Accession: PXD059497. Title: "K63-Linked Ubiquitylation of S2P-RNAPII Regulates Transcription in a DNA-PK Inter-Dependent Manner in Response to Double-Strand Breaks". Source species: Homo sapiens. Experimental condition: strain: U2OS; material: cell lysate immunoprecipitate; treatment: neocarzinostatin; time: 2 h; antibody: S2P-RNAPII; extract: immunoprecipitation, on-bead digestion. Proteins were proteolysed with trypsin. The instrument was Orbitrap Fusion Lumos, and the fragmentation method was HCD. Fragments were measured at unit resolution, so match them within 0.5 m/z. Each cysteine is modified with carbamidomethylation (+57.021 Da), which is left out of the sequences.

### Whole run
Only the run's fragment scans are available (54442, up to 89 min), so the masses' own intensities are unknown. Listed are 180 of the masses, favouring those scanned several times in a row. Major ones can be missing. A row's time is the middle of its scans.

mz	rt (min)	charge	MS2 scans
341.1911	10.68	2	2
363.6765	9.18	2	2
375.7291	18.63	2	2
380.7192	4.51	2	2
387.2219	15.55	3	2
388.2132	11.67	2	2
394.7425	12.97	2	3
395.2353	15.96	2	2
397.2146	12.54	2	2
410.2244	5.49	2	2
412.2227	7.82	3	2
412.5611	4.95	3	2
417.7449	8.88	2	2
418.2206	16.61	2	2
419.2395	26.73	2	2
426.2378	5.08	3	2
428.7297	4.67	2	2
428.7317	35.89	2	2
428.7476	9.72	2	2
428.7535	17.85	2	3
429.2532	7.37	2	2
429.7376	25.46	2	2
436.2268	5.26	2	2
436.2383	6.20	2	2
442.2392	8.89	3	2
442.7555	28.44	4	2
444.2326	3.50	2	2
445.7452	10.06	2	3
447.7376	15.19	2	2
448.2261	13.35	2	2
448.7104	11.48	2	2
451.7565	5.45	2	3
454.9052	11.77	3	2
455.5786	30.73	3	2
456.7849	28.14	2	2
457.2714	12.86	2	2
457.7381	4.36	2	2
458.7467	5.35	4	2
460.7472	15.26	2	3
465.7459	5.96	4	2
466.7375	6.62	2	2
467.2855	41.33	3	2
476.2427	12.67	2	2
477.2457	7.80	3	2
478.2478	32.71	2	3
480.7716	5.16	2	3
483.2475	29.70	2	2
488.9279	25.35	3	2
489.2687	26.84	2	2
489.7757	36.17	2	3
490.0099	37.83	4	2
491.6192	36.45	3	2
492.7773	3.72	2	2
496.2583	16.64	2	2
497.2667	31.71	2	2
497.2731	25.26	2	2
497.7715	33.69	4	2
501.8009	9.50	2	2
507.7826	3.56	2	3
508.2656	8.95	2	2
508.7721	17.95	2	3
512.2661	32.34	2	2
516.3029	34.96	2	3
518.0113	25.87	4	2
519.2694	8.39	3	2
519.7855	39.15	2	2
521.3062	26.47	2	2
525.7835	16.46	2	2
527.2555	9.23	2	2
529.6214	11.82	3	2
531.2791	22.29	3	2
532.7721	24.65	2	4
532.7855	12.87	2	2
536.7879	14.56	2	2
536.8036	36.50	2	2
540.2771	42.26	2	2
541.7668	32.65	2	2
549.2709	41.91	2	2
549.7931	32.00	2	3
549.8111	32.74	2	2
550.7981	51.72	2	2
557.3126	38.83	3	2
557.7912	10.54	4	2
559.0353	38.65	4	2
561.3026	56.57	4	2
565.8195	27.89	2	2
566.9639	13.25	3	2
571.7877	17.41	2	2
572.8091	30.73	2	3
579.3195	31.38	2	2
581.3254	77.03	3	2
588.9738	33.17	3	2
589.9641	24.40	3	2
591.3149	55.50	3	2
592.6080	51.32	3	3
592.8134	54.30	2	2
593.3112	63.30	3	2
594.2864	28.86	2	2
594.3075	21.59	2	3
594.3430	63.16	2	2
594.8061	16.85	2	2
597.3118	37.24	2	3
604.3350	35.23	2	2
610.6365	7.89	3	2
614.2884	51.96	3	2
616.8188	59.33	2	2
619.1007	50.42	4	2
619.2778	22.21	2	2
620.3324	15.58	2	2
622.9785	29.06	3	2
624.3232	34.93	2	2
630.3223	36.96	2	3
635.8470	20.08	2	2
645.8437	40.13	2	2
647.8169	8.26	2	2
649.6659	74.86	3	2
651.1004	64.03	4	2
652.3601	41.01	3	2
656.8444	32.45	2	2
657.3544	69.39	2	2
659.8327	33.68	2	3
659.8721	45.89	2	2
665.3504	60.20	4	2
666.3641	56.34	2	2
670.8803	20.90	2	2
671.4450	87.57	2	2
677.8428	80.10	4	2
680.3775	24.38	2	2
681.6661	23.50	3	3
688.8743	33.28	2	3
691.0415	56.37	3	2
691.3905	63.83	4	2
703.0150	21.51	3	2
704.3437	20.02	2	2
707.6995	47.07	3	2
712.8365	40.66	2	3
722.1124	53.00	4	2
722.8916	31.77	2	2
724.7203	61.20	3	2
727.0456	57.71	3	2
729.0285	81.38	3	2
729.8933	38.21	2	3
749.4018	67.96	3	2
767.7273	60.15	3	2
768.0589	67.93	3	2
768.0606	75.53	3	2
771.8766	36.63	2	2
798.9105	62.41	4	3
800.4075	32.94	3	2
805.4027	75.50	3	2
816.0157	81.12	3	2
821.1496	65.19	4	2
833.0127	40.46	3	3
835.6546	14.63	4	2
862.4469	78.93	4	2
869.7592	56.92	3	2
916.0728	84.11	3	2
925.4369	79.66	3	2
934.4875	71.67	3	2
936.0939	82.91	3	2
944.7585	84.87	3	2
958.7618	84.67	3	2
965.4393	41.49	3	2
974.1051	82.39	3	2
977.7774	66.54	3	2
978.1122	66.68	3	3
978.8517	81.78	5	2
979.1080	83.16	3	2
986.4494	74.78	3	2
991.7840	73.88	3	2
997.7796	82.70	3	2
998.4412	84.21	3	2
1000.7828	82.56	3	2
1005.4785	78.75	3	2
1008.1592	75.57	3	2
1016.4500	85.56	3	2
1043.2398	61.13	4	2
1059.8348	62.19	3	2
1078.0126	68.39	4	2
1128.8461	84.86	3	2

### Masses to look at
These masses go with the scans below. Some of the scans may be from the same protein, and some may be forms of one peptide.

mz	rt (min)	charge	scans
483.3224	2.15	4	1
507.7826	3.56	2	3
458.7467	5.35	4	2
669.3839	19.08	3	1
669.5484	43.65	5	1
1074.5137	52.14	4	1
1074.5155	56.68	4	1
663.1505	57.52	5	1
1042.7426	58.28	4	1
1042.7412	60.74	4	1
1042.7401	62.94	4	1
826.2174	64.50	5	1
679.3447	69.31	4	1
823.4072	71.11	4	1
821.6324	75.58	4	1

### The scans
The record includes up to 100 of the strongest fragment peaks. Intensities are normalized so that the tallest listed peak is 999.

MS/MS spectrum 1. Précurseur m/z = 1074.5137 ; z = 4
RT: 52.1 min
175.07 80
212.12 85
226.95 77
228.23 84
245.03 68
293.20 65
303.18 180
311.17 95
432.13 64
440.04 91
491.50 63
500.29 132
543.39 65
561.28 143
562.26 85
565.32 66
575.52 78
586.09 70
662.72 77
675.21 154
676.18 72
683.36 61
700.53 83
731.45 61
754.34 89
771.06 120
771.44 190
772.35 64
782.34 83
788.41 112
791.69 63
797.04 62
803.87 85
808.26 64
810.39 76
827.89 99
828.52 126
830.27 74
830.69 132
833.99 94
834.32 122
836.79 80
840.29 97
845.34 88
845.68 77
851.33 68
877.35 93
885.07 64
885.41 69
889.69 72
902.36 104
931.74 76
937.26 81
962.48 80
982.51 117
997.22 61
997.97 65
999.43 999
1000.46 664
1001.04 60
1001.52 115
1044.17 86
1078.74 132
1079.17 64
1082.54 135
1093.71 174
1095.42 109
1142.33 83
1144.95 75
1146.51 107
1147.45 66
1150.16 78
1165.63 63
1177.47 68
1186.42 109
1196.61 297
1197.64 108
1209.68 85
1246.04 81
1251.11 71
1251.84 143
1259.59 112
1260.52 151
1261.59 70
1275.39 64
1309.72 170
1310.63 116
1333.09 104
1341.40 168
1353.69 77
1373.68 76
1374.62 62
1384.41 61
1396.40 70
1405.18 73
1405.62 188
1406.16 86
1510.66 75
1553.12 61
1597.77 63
Ranking: {"KLNESQAPKADNNFNKEQQNAFYEILNM(+15.99)PNLNEEQR": 0.99}
From: Immunoglobulin G-binding protein A (spa, P38507, Staphylococcus aureus), a common contaminant
Explained peaks: 175.07 is y(1) +R, 303.18 is y(2) +Q, 432.13 is y(3) +E, 561.28 is y(4) +E, 675.21 is y(5) +N, 788.41 is y(6) +L, 902.36 is y(7) +N, 999.43 is y(8) +P, 500.29 is y(8)^2+, 1146.51 is y(9) +M(+15.99), 1260.52 is y(10) +N, 1373.68 is y(11) +L, 962.48 is y(23)^3+, 771.44 is b(7), 1150.16 is b(20)^2+, 1259.59 is b(22)^2+ +AF, 1405.62 is b(24)^2+ +YE, 937.26 is b(24)^3+, 885.41 is y(7)-NH3, 982.51 is y(8)-NH3, 1597.77 is y(13)-H2O, 683.36 is b(6)-NH3, 754.34 is b(7)-NH3, 851.33 is b(8)-NH3, 1165.63 is b(11)-NH3, 676.18 is y(5) isotope, 772.35 is b(7) isotope, 1000.46 is y(8) isotope, 1147.45 is y(9) isotope, 1261.59 is y(10) isotope, 1374.62 is y(11) isotope

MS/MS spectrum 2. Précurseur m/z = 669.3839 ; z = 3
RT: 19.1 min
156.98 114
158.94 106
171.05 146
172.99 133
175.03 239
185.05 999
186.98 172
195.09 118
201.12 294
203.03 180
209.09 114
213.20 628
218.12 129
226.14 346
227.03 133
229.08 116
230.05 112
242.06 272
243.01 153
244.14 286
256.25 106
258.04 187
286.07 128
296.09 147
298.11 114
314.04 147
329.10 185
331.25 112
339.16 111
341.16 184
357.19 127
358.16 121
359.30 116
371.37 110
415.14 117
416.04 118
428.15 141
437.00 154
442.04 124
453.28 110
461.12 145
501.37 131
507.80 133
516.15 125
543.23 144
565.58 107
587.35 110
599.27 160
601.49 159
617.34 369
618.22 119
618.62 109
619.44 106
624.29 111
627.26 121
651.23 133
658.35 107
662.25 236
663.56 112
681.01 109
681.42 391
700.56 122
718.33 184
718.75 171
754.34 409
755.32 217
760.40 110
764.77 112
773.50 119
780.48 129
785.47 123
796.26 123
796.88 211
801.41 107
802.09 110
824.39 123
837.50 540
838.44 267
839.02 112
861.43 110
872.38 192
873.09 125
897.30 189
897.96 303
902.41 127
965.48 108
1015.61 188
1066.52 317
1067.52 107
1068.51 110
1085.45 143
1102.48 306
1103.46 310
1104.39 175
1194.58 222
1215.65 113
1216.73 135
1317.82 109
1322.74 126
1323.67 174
Ranking: {"LVTTGVLKQTKGVGASGSFR": 0.99}
From: Histone H1.0 (H1-0, P07305)
Explained peaks: 175.03 is y(1) +R, 624.29 is y(6), 681.42 is y(7) +G, 780.48 is y(8) +V, 837.50 is y(9) +G, 965.48 is y(10) +K, 1066.52 is y(11) +T, 1194.58 is y(12) +Q, 1322.74 is y(13) +K, 897.96 is y(18)^2+, 213.20 is b(2) +LV, 415.14 is b(4) +TT, 185.05 is a(2), 718.33 is y(14)^2+ or b(15)-H2O^2+, 838.44 is y(9) isotope, 1067.52 is y(11) isotope

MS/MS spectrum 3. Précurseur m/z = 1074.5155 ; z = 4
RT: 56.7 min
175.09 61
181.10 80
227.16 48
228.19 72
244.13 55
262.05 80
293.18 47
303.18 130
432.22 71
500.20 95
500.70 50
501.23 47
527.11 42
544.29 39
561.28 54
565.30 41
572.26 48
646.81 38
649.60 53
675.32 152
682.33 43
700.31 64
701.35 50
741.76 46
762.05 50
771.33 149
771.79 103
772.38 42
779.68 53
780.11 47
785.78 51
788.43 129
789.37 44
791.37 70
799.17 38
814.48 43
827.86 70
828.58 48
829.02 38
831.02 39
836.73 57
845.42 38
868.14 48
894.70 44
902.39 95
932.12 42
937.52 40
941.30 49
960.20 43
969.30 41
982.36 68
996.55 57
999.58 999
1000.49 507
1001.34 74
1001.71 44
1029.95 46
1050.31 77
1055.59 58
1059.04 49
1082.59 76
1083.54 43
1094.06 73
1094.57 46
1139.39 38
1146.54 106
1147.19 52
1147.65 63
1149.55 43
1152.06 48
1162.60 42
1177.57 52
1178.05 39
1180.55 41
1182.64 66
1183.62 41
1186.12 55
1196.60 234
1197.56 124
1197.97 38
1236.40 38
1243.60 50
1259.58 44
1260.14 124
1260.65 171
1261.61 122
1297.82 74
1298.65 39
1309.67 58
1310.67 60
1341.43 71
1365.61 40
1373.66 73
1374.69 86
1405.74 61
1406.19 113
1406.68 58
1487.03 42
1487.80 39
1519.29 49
Same precursor as scan 1, but 5 min later. Recurring here: that scan's y(5), y(6), y(7), y(8), y(8)^2+, y(9), y(10) and y(11).
Ranking: {"KLNESQAPKADNNFNKEQQNAFYEILNM(+15.99)PNLNEEQR": 0.99}
From: Immunoglobulin G-binding protein A (spa, P38507, Staphylococcus aureus), a common contaminant
Explained peaks: 175.09 is y(1) +R, 303.18 is y(2) +Q, 432.22 is y(3) +E, 561.28 is y(4) +E, 675.32 is y(5) +N, 788.43 is y(6) +L, 902.39 is y(7) +N, 999.58 is y(8) +P, 500.20 is y(8)^2+, 1146.54 is y(9) +M(+15.99), 1260.65 is y(10) +N, 1373.66 is y(11) +L, 572.26 is b(5), 700.31 is b(6) +Q, 996.55 is b(9) +APK, 1182.64 is b(11) +AD, 1374.69 is b(35)^3+, 682.33 is b(6)-H2O, 771.33 is b(7) or y(6)-NH3, 789.37 is y(6) isotope, 1000.49 is y(8) isotope, 1183.62 is b(11) isotope, 1261.61 is y(10) isotope

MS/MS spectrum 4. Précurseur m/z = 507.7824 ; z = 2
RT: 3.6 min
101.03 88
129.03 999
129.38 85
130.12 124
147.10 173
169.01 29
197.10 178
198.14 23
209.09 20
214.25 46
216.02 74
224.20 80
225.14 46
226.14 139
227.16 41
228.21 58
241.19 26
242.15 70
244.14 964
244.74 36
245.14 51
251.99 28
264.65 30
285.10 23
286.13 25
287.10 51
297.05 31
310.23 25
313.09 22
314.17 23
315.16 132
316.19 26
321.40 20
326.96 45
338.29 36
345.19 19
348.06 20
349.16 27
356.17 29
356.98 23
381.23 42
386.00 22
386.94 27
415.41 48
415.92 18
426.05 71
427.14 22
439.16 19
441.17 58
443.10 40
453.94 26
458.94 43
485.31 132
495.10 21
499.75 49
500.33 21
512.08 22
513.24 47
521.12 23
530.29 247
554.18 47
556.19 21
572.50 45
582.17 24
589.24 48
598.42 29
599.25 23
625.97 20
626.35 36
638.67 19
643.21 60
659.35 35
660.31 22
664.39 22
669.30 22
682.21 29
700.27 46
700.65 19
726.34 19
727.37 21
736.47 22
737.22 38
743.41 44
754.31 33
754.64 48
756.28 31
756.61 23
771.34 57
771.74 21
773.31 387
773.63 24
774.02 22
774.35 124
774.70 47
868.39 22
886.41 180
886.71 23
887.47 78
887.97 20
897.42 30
Ranking: {"KLNESQAPK": 0.99}
From: Immunoglobulin G-binding protein A (spa, P38507, Staphylococcus aureus), a common contaminant
Explained peaks: 147.10 is y(1) +K, 244.14 is y(2) +P, 315.16 is y(3) +A, 530.29 is y(5) +SQ, 659.35 is y(6) +E, 773.31 is y(7) +N, 886.41 is y(8) +L, 242.15 is b(2) +KL, 356.17 is b(3) +N, 485.31 is b(4) +E, 700.27 is b(6) +SQ, 771.34 is b(7) +A, 129.03 is y(1)-H2O, 226.14 is y(2)-H2O, 513.24 is y(5)-NH3, 756.28 is y(7)-NH3, 224.20 is b(2)-H2O, 754.31 is b(7)-NH3, 101.03 is a(1), 214.25 is a(2)

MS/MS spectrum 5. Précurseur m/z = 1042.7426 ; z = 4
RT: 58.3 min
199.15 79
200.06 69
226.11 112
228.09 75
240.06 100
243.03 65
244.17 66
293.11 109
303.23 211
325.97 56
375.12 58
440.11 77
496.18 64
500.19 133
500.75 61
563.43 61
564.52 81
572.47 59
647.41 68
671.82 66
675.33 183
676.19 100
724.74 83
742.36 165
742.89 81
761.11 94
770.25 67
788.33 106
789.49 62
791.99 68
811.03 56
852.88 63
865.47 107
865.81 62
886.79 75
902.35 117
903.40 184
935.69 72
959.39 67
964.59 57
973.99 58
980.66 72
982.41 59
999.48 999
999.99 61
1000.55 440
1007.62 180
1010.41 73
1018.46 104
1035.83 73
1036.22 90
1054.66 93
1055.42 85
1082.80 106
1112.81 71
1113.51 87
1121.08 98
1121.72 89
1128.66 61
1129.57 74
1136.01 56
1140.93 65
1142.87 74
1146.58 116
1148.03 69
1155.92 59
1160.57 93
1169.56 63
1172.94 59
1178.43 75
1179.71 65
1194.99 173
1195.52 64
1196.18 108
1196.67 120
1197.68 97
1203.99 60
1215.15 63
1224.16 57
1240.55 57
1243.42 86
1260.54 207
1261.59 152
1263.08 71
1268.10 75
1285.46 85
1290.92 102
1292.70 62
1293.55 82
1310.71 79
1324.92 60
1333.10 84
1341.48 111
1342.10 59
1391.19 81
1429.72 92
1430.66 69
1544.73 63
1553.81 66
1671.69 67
Ranking: {"LNESQAPKADNNFNKEQQNAFYEILNM(+15.99)PNLNEEQR picked at isotope +1": 0.95}
From: Immunoglobulin G-binding protein A (spa, P38507, Staphylococcus aureus), a common contaminant
Explained peaks: 303.23 is y(2) +QR, 675.33 is y(5) +NEE, 788.33 is y(6) +L, 902.35 is y(7) +N, 999.48 is y(8) +P, 500.19 is y(8)^2+, 1146.58 is y(9) +M(+15.99), 1260.54 is y(10) +N, 228.09 is b(2) +LN, 1429.72 is b(13), 1671.69 is b(15) +NK, 1121.72 is b(20)^2+, 1194.99 is b(21)^2+ +F, 1341.48 is b(23)^2+ +YE, 982.41 is y(8)-NH3, 1129.57 is y(9)-NH3, 676.19 is y(5) isotope, 789.49 is y(6) isotope, 1261.59 is y(10) isotope, 1430.66 is b(13) isotope

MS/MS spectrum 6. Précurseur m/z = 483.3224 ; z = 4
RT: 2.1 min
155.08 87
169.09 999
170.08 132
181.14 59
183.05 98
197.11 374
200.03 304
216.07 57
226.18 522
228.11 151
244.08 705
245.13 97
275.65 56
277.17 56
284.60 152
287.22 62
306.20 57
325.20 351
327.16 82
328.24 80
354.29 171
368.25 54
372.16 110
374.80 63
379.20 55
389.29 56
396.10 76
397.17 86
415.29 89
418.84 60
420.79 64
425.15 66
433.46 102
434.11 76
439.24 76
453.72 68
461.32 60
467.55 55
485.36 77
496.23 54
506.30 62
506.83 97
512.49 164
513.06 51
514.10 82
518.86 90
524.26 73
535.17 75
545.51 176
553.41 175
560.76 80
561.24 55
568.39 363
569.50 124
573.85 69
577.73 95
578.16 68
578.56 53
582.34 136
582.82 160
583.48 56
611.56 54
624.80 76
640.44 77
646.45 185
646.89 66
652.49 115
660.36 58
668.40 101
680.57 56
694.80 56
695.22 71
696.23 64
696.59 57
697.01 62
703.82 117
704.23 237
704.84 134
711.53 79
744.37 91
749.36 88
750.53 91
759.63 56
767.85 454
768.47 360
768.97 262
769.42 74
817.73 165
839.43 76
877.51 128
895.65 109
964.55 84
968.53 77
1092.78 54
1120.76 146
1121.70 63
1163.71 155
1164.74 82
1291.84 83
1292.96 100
Ranking: {"AKPVKASKPKKAKPVKPK": 0.99}
From: Histone H1.0 (H1-0, P07305)
Explained peaks: 244.08 is y(2) +PK, 372.16 is y(3) +K, 568.39 is y(5) +PV, 696.59 is y(6) +K, 895.65 is y(8) +KA, 1120.76 is y(10) +PK, 560.76 is y(10)^2+, 668.40 is y(12)^2+ +SK, 704.23 is y(13)^2+ +A, 767.85 is y(14)^2+ +K, 817.73 is y(15)^2+ +V, 545.51 is y(15)^3+, 577.73 is y(16)^3+ +P, 200.03 is b(2) +AK, 524.26 is b(5) +PVK, 1163.71 is b(11), 582.82 is b(11)^2+, 226.18 is y(2)-H2O, 354.29 is y(3)-H2O, 750.53 is y(7)-NH3, 877.51 is y(8)-H2O, 183.05 is b(2)-NH3, 379.20 is b(4)-NH3, 506.30 is b(5)-H2O, 368.25 is a(4), 512.49 is y(9)^2+ or y(14)^3+, 569.50 is y(5) isotope, 1121.70 is y(10) isotope, 1164.74 is b(11) isotope

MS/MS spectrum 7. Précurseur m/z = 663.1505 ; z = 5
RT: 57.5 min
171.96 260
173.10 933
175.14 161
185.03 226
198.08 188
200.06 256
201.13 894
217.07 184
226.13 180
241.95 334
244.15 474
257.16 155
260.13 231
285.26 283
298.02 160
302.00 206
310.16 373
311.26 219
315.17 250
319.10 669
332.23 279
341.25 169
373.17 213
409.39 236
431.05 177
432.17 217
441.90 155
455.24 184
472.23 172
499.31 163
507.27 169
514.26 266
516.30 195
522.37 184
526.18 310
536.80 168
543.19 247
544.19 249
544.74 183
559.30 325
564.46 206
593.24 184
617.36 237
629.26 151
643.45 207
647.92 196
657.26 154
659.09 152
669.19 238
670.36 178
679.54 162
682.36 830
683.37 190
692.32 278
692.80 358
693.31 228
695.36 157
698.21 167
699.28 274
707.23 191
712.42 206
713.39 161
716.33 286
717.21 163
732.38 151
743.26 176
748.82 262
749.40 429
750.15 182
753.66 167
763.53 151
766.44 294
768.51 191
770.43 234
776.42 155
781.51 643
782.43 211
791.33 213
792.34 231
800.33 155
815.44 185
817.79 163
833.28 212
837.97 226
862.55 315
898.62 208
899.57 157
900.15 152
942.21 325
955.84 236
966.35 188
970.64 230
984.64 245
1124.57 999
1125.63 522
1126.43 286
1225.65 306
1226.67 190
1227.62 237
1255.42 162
Ranking: {"NGFIQSLKDDPSQSANLLAEAKKLNDAQAPK": 0.99}
From: Immunoglobulin G-binding protein A (spa, P38507, Staphylococcus aureus), a common contaminant
Explained peaks: 244.15 is y(2) +PK, 315.17 is y(3) +A, 514.26 is y(5) +AQ, 629.26 is y(6) +D, 743.26 is y(7) +N, 984.64 is y(9) +KL, 862.55 is y(16)^2+, 171.96 is b(2) +NG, 319.10 is b(3) +F, 432.17 is b(4) +I, 226.13 is y(2)-H2O, 543.19 is b(5)-NH3, 732.38 is y(21)^3+ or a(7)

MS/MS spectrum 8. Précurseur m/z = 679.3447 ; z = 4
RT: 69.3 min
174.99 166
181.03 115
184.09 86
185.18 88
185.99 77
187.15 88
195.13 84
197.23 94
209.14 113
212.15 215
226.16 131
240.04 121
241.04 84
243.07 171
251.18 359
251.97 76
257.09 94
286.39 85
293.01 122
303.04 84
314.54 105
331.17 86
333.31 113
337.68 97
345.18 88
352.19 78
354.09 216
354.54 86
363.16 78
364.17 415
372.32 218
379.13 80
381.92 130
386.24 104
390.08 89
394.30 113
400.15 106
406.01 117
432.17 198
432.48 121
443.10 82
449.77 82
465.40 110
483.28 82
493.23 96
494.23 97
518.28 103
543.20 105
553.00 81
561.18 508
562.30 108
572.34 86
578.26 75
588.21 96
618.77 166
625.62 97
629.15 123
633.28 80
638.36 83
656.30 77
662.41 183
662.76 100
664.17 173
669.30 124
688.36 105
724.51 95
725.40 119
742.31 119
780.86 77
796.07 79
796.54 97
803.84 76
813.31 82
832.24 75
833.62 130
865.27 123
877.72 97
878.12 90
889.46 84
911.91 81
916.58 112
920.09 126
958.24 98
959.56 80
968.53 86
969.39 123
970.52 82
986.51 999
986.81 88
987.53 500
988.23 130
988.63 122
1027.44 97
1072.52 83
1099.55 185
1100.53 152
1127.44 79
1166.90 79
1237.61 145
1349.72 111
Ranking: {"NKEQQNAFYEILHLPNLTEEQR": 0.99}
From: Immunoglobulin G-binding protein A (spa, P38507, Staphylococcus aureus), a common contaminant
Explained peaks: 174.99 is y(1) +R, 303.04 is y(2) +Q, 432.17 is y(3) +E, 561.18 is y(4) +E, 662.41 is y(5) +T, 889.46 is y(7) +NL, 986.51 is y(8) +P, 1099.55 is y(9) +L, 1349.72 is y(11) +LH, 796.54 is y(13)^2+ +EI, 878.12 is y(14)^2+ +Y, 243.07 is b(2) +NK, 742.31 is b(6), 813.31 is b(7) +A, 543.20 is y(4)-H2O, 969.39 is y(8)-NH3, 1100.53 is y(9) isotope

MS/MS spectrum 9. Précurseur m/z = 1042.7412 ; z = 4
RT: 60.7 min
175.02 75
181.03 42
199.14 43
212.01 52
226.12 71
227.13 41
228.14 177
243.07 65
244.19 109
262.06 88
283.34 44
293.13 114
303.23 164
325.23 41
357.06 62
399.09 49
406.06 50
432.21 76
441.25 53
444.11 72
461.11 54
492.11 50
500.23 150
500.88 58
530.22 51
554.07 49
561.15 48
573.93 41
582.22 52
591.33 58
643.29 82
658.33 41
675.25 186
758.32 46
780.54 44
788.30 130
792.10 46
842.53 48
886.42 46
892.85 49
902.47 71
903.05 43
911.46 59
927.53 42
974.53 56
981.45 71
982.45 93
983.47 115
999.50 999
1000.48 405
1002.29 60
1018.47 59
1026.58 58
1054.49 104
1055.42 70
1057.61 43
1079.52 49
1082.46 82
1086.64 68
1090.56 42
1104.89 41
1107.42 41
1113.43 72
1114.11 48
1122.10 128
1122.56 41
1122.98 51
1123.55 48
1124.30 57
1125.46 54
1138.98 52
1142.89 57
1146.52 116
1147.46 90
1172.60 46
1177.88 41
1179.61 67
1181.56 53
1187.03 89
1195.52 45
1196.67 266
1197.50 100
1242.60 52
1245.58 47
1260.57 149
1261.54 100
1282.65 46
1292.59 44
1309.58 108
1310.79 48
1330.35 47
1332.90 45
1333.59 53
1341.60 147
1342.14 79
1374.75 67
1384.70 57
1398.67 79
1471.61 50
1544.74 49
Ranking: {"LNESQAPKADNNFN(+0.98)KEQQNAFYEILNM(+15.99)PNLNEEQR": 0.40, "LNESQAPKADNNFNKEQQN(+0.98)AFYEILNM(+15.99)PNLNEEQR": 0.15, "LNESQAPKADNN(+0.98)FNKEQQNAFYEILNM(+15.99)PNLNEEQR": 0.10, "LNESQAPKADN(+0.98)NFNKEQQNAFYEILNM(+15.99)PNLNEEQR": 0.10}
These differ only in where the modification sits.
From: Immunoglobulin G-binding protein A (spa, P38507, Staphylococcus aureus), a common contaminant, if the peptide is right
Explained peaks (top candidate): 175.02 is y(1) +R, 303.23 is y(2) +Q, 432.21 is y(3) +E, 675.25 is y(5) +NE, 788.30 is y(6) +L, 902.47 is y(7) +N, 999.50 is y(8) +P, 500.23 is y(8)^2+, 1146.52 is y(9) +M(+15.99), 1260.57 is y(10) +N, 228.14 is b(2) +LN, 643.29 is b(6), 1054.49 is b(10), 1282.65 is b(12) +NN, 1544.74 is b(14) +FN(+0.98), 1086.64 is b(19)^2+, 1122.10 is b(20)^2+ +A, 1195.52 is b(21)^2+ +F, 1341.60 is b(23)^2+ +YE, 658.33 is y(5)-NH3, 981.45 is y(8)-H2O, 982.45 is y(8)-NH3, 1242.60 is y(10)-H2O, 1187.03 is b(21)-NH3^2+ or b(21)-H2O^2+, 1000.48 is y(8) isotope, 1055.42 is b(10) isotope, 1147.46 is y(9) isotope, 1261.54 is y(10) isotope

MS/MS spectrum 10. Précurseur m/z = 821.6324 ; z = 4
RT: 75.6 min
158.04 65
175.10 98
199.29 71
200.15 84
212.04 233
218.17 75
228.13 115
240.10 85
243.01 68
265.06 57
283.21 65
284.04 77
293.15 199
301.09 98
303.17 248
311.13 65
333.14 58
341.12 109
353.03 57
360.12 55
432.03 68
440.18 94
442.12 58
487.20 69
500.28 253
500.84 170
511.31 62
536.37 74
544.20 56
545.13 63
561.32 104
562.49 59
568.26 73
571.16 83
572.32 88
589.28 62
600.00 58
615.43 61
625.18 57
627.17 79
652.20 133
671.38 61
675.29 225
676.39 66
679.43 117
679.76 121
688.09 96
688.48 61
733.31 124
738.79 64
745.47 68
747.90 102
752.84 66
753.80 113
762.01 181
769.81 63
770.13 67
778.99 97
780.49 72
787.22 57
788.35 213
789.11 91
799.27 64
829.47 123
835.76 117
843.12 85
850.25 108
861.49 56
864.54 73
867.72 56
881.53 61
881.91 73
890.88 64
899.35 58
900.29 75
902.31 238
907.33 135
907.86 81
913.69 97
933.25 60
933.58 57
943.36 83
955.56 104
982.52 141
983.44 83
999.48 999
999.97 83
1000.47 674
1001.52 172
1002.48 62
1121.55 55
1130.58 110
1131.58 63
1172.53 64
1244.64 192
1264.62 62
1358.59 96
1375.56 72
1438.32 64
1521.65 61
Compared with scan 1, this peptide measures about 1011.53 Da lighter. The peaks in common include scan 1's y(1), y(2), y(4), y(5), y(6), y(8) and y(8)^2+.
Ranking: {"ADNNFNKEQQNAFYEILNMPNLNEEQR": 0.99}
From: Immunoglobulin G-binding protein A (spa, P38507, Staphylococcus aureus), a common contaminant
Explained peaks: 175.10 is y(1) +R, 303.17 is y(2) +Q, 561.32 is y(4) +EE, 675.29 is y(5) +N, 788.35 is y(6) +L, 999.48 is y(8) +PN, 500.28 is y(8)^2+, 1130.58 is y(9) +M, 1244.64 is y(10) +N, 679.43 is y(11)^2+ +L, 881.91 is y(14)^2+ +YEI, 955.56 is y(15)^2+ +F, 301.09 is b(3) +ADN, 652.20 is b(11)^2+, 688.09 is b(12)^2+ +A, 1521.65 is b(13) +F, 843.12 is b(14)^2+ +Y, 907.33 is b(15)^2+ +E, 158.04 is y(1)-NH3, 284.04 is b(3)-NH3, 1172.53 is b(10)-NH3, 902.31 is y(7) or y(22)-H2O^3+, 1131.58 is y(9) isotope

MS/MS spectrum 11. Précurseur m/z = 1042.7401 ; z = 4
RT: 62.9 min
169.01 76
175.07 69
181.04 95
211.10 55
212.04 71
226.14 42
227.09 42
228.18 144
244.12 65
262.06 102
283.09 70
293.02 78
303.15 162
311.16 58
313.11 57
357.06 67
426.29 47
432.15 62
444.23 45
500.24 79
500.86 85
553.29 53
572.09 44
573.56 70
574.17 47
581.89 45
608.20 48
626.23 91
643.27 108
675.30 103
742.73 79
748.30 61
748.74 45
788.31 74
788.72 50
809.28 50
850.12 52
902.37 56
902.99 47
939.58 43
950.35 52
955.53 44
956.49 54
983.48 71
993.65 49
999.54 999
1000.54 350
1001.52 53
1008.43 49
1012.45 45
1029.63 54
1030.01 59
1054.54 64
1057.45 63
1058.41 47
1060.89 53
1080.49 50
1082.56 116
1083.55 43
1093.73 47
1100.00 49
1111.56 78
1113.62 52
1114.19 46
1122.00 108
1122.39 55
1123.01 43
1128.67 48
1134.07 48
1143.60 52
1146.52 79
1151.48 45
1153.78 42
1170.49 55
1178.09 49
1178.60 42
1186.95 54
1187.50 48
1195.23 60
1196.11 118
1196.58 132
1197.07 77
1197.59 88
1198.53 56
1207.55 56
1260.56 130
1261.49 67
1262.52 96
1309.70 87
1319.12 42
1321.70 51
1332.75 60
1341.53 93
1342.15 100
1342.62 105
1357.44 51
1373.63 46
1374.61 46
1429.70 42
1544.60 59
Ranking: {"LNESQAPKADNNFN(+0.98)KEQQNAFYEILNM(+15.99)PNLNEEQR": 0.35, "LNESQAPKADNN(+0.98)FNKEQQNAFYEILNM(+15.99)PNLNEEQR": 0.15, "LNESQAPKADN(+0.98)NFNKEQQNAFYEILNM(+15.99)PNLNEEQR": 0.15, "LNESQAPKADNNFNKEQQN(+0.98)AFYEILNM(+15.99)PNLNEEQR": 0.10}
These differ only in where the modification sits.
From: Immunoglobulin G-binding protein A (spa, P38507, Staphylococcus aureus), a common contaminant, if the peptide is right
Explained peaks (top candidate): 175.07 is y(1) +R, 303.15 is y(2) +Q, 432.15 is y(3) +E, 675.30 is y(5) +NE, 788.31 is y(6) +L, 902.37 is y(7) +N, 999.54 is y(8) +P, 1146.52 is y(9) +M(+15.99), 1260.56 is y(10) +N, 1373.63 is y(11) +L, 228.18 is b(2) +LN, 444.23 is b(4) +ES, 643.27 is b(6) +QA, 939.58 is b(9) +PKA, 1054.54 is b(10) +D, 1429.70 is b(13) +NNF, 1544.60 is b(14) +N(+0.98), 1029.63 is b(18)^2+, 1122.00 is b(20)^2+ +NA, 1341.53 is b(23)^2+ +FYE, 211.10 is b(2)-NH3, 626.23 is b(6)-NH3, 1151.48 is b(11)-NH3, 1000.54 is y(8) isotope, 1261.49 is y(10) isotope, 1374.61 is y(11) isotope

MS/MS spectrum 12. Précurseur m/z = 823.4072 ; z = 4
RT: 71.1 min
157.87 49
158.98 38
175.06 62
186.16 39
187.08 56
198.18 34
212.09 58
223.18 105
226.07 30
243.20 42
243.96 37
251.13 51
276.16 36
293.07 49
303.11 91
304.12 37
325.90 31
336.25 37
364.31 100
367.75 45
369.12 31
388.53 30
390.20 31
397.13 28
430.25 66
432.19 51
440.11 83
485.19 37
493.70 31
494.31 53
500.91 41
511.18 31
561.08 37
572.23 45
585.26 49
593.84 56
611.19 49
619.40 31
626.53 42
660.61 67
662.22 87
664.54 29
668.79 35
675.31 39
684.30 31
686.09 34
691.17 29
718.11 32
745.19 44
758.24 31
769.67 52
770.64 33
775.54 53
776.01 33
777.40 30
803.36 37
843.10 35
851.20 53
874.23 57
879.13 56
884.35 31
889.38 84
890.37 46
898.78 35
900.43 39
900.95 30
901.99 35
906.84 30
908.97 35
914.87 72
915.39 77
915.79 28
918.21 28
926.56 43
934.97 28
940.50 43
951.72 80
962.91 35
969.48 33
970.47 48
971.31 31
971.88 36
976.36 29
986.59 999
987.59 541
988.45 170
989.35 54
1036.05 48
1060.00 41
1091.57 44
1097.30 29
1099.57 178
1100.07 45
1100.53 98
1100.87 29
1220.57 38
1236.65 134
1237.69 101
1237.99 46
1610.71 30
Against scan 8, the neutral mass is about 576.25 Da heavier. Recurring here: that scan's y(1), y(2), y(3), y(5), y(7), y(8) and y(9).
Ranking: {"ADN(+0.98)KFNKEQQNAFYEILHLPNLTEEQR": 0.70, "ADNKFN(+0.98)KEQQNAFYEILHLPNLTEEQR": 0.15}
These differ only in where the modification sits.
From: Immunoglobulin G-binding protein A (spa, P38507, Staphylococcus aureus), a common contaminant
Explained peaks (top candidate): 175.06 is y(1) +R, 303.11 is y(2) +Q, 432.19 is y(3) +E, 662.22 is y(5) +TE, 775.54 is y(6) +L, 889.38 is y(7) +N, 986.59 is y(8) +P, 1099.57 is y(9) +L, 1236.65 is y(10) +H, 951.72 is y(15)^2+, 187.08 is b(2) +AD, 430.25 is b(4) +N(+0.98)K, 691.17 is b(6) +FN, 914.87 is b(15)^2+, 890.37 is y(7) isotope, 987.59 is y(8) isotope, 1237.69 is y(10) isotope

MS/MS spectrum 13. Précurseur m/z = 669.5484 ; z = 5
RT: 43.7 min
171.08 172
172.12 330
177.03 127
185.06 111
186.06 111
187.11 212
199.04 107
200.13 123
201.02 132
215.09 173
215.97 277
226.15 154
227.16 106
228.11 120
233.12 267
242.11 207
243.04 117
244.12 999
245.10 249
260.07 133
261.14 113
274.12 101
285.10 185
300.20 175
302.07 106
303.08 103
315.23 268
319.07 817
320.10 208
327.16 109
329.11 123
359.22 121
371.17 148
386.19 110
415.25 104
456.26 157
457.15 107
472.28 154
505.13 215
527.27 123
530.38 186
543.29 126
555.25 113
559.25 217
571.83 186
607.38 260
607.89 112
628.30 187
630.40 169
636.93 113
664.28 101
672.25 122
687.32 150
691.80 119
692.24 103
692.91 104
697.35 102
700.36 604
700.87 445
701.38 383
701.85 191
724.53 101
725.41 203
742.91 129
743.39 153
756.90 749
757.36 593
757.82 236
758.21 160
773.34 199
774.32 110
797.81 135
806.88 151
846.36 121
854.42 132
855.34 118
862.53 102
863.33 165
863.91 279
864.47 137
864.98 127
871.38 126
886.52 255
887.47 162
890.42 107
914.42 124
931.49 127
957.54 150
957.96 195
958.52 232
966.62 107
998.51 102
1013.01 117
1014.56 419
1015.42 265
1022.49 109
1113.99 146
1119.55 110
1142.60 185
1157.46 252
Compared with scan 4, this peptide measures about 2329.16 Da heavier. Recurring here: that scan's y(2), y(3), y(5), y(7) and y(8).
Ranking: {"NGFIQSLKDDPSQSTNVLGEAKKLNESQAPK": 0.99}
From: Immunoglobulin G-binding protein A (spa, P38507, Staphylococcus aureus), a common contaminant
Explained peaks: 244.12 is y(2) +PK, 315.23 is y(3) +A, 530.38 is y(5) +SQ, 773.34 is y(7) +NE, 886.52 is y(8) +L, 1014.56 is y(9) +K, 1142.60 is y(10) +K, 700.36 is y(13)^2+ +GEA, 756.90 is y(14)^2+ +L, 957.54 is y(18)^2+, 172.12 is b(2) +NG, 319.07 is b(3) +F, 226.15 is y(2)-H2O, 415.25 is b(4)-NH3, 543.29 is b(5)-NH3, 743.39 is b(7)-NH3, 774.32 is y(7) isotope, 887.47 is y(8) isotope, 1015.42 is y(9) isotope

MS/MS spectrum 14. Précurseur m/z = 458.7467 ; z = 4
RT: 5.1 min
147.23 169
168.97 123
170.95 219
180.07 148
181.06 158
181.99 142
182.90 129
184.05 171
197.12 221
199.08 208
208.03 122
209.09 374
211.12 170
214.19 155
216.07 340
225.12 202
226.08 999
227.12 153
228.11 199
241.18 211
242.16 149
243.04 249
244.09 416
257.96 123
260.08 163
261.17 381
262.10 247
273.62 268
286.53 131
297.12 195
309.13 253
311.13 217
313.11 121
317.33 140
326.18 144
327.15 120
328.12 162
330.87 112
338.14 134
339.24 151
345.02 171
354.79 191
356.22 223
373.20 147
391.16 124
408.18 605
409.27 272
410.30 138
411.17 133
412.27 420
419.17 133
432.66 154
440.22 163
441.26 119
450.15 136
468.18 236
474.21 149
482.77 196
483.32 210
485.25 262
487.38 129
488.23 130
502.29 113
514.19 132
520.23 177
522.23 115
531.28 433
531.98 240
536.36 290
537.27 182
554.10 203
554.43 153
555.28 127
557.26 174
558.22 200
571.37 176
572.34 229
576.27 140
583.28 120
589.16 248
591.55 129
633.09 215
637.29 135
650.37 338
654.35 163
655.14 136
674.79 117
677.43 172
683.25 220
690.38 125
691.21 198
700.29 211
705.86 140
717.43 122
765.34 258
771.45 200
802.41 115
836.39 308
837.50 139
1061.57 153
Compared with scan 4, the neutral mass is about 817.41 Da heavier. Recurring here: scan 4's b(3), b(4), b(6), b(7) and y(1). Shifted by that mass: scan 4's y(2) to 1061.57 (y(9) here).
Ranking: {"KLNESQAPKADNKFNK": 0.99}
From: Immunoglobulin G-binding protein A (spa, P38507, Staphylococcus aureus), a common contaminant
Explained peaks: 147.23 is y(1) +K, 261.17 is y(2) +N, 408.18 is y(3) +F, 536.36 is y(4) +K, 650.37 is y(5) +N, 765.34 is y(6) +D, 836.39 is y(7) +A, 482.77 is y(8)^2+ +K, 1061.57 is y(9) +P, 356.22 is b(3) +KLN, 485.25 is b(4) +E, 572.34 is b(5) +S, 700.29 is b(6) +Q, 771.45 is b(7) +A, 244.09 is y(2)-NH3, 391.16 is y(3)-NH3, 225.12 is b(2)-NH3, 339.24 is b(3)-NH3, 214.19 is a(2), 531.28 is y(9)^2+ or y(14)^3+, 837.50 is y(7) isotope

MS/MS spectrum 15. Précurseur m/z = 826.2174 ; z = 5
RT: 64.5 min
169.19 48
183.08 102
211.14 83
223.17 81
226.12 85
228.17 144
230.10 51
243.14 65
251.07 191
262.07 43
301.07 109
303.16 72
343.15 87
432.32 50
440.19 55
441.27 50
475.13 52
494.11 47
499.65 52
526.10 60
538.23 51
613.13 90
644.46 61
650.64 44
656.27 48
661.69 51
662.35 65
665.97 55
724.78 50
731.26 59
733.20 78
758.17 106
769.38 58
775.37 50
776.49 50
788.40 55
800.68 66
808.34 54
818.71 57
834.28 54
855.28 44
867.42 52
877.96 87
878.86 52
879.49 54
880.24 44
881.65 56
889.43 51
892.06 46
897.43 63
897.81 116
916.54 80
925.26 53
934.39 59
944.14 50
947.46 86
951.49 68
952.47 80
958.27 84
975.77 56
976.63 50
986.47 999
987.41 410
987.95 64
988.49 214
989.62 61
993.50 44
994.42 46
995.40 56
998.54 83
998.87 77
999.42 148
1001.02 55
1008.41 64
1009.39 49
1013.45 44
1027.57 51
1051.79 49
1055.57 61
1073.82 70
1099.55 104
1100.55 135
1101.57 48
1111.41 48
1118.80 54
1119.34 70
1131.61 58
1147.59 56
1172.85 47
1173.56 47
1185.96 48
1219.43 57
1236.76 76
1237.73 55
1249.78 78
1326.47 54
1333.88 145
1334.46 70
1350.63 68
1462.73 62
Compared with scan 8, this peptide measures about 1412.70 Da heavier. The peaks in common include scan 8's y(2), y(3), y(5), y(7), y(8), y(9) and y(14)^2+.
Ranking: {"LNDAQAPKADNKFNKEQQNAFYEILHLPNLTEEQR": 0.99}
From: Immunoglobulin G-binding protein A (spa, P38507, Staphylococcus aureus), a common contaminant
Explained peaks: 303.16 is y(2) +QR, 432.32 is y(3) +E, 662.35 is y(5) +TE, 775.37 is y(6) +L, 889.43 is y(7) +N, 986.47 is y(8) +P, 1099.55 is y(9) +L, 1462.73 is y(12) +ILH, 877.96 is y(14)^2+ +YE, 228.17 is b(2) +LN, 343.15 is b(3) +D, 613.13 is b(6) +AQA, 211.14 is b(2)-NH3, 987.41 is y(8) isotope

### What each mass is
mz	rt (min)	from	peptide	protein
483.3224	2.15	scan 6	AKPVKASKPKKAKPVKPK	H1-0
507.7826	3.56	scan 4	KLNESQAPK	spa of Staphylococcus aureus, a contaminant
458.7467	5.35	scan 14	KLNESQAPKADNKFNK	spa of Staphylococcus aureus, a contaminant
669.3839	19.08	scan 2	LVTTGVLKQTKGVGASGSFR	H1-0
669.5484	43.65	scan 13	NGFIQSLKDDPSQSTNVLGEAKKLNESQAPK	spa of Staphylococcus aureus, a contaminant
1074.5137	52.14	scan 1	KLNESQAPKADNNFNKEQQNAFYEILNM(+15.99)PNLNEEQR	spa of Staphylococcus aureus, a contaminant
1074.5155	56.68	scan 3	KLNESQAPKADNNFNKEQQNAFYEILNM(+15.99)PNLNEEQR	spa of Staphylococcus aureus, a contaminant
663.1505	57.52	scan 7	NGFIQSLKDDPSQSANLLAEAKKLNDAQAPK	spa of Staphylococcus aureus, a contaminant
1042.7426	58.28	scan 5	LNESQAPKADNNFNKEQQNAFYEILNM(+15.99)PNLNEEQR picked at isotope +1	spa of Staphylococcus aureus, a contaminant
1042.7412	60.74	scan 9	LNESQAPKADNNFN(+0.98)KEQQNAFYEILNM(+15.99)PNLNEEQR (only a guess)	spa of Staphylococcus aureus, a contaminant, if the peptide is right
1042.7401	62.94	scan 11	LNESQAPKADNNFN(+0.98)KEQQNAFYEILNM(+15.99)PNLNEEQR (only a guess)	spa of Staphylococcus aureus, a contaminant, if the peptide is right
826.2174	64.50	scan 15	LNDAQAPKADNKFNKEQQNAFYEILHLPNLTEEQR	spa of Staphylococcus aureus, a contaminant
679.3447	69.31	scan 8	NKEQQNAFYEILHLPNLTEEQR	spa of Staphylococcus aureus, a contaminant
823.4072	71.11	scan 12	ADN(+0.98)KFNKEQQNAFYEILHLPNLTEEQR (site uncertain)	spa of Staphylococcus aureus, a contaminant
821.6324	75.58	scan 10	ADNNFNKEQQNAFYEILNMPNLNEEQR	spa of Staphylococcus aureus, a contaminant

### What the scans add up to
- Scans 1, 3, 4, 5, 7, 8, 10, 12, 13, 14 and 15: 10 peptides of Immunoglobulin G-binding protein A (spa, P38507, Staphylococcus aureus), a common contaminant. These scans cover residues 123-180, 203-218 and 239-296 of its 508 residues. Scans 9 and 11 may belong here too.
- Scans 2 and 6: 2 peptides of Histone H1.0 (H1-0, P07305). These scans cover residues 75-94 and 165-182 of its 194 residues.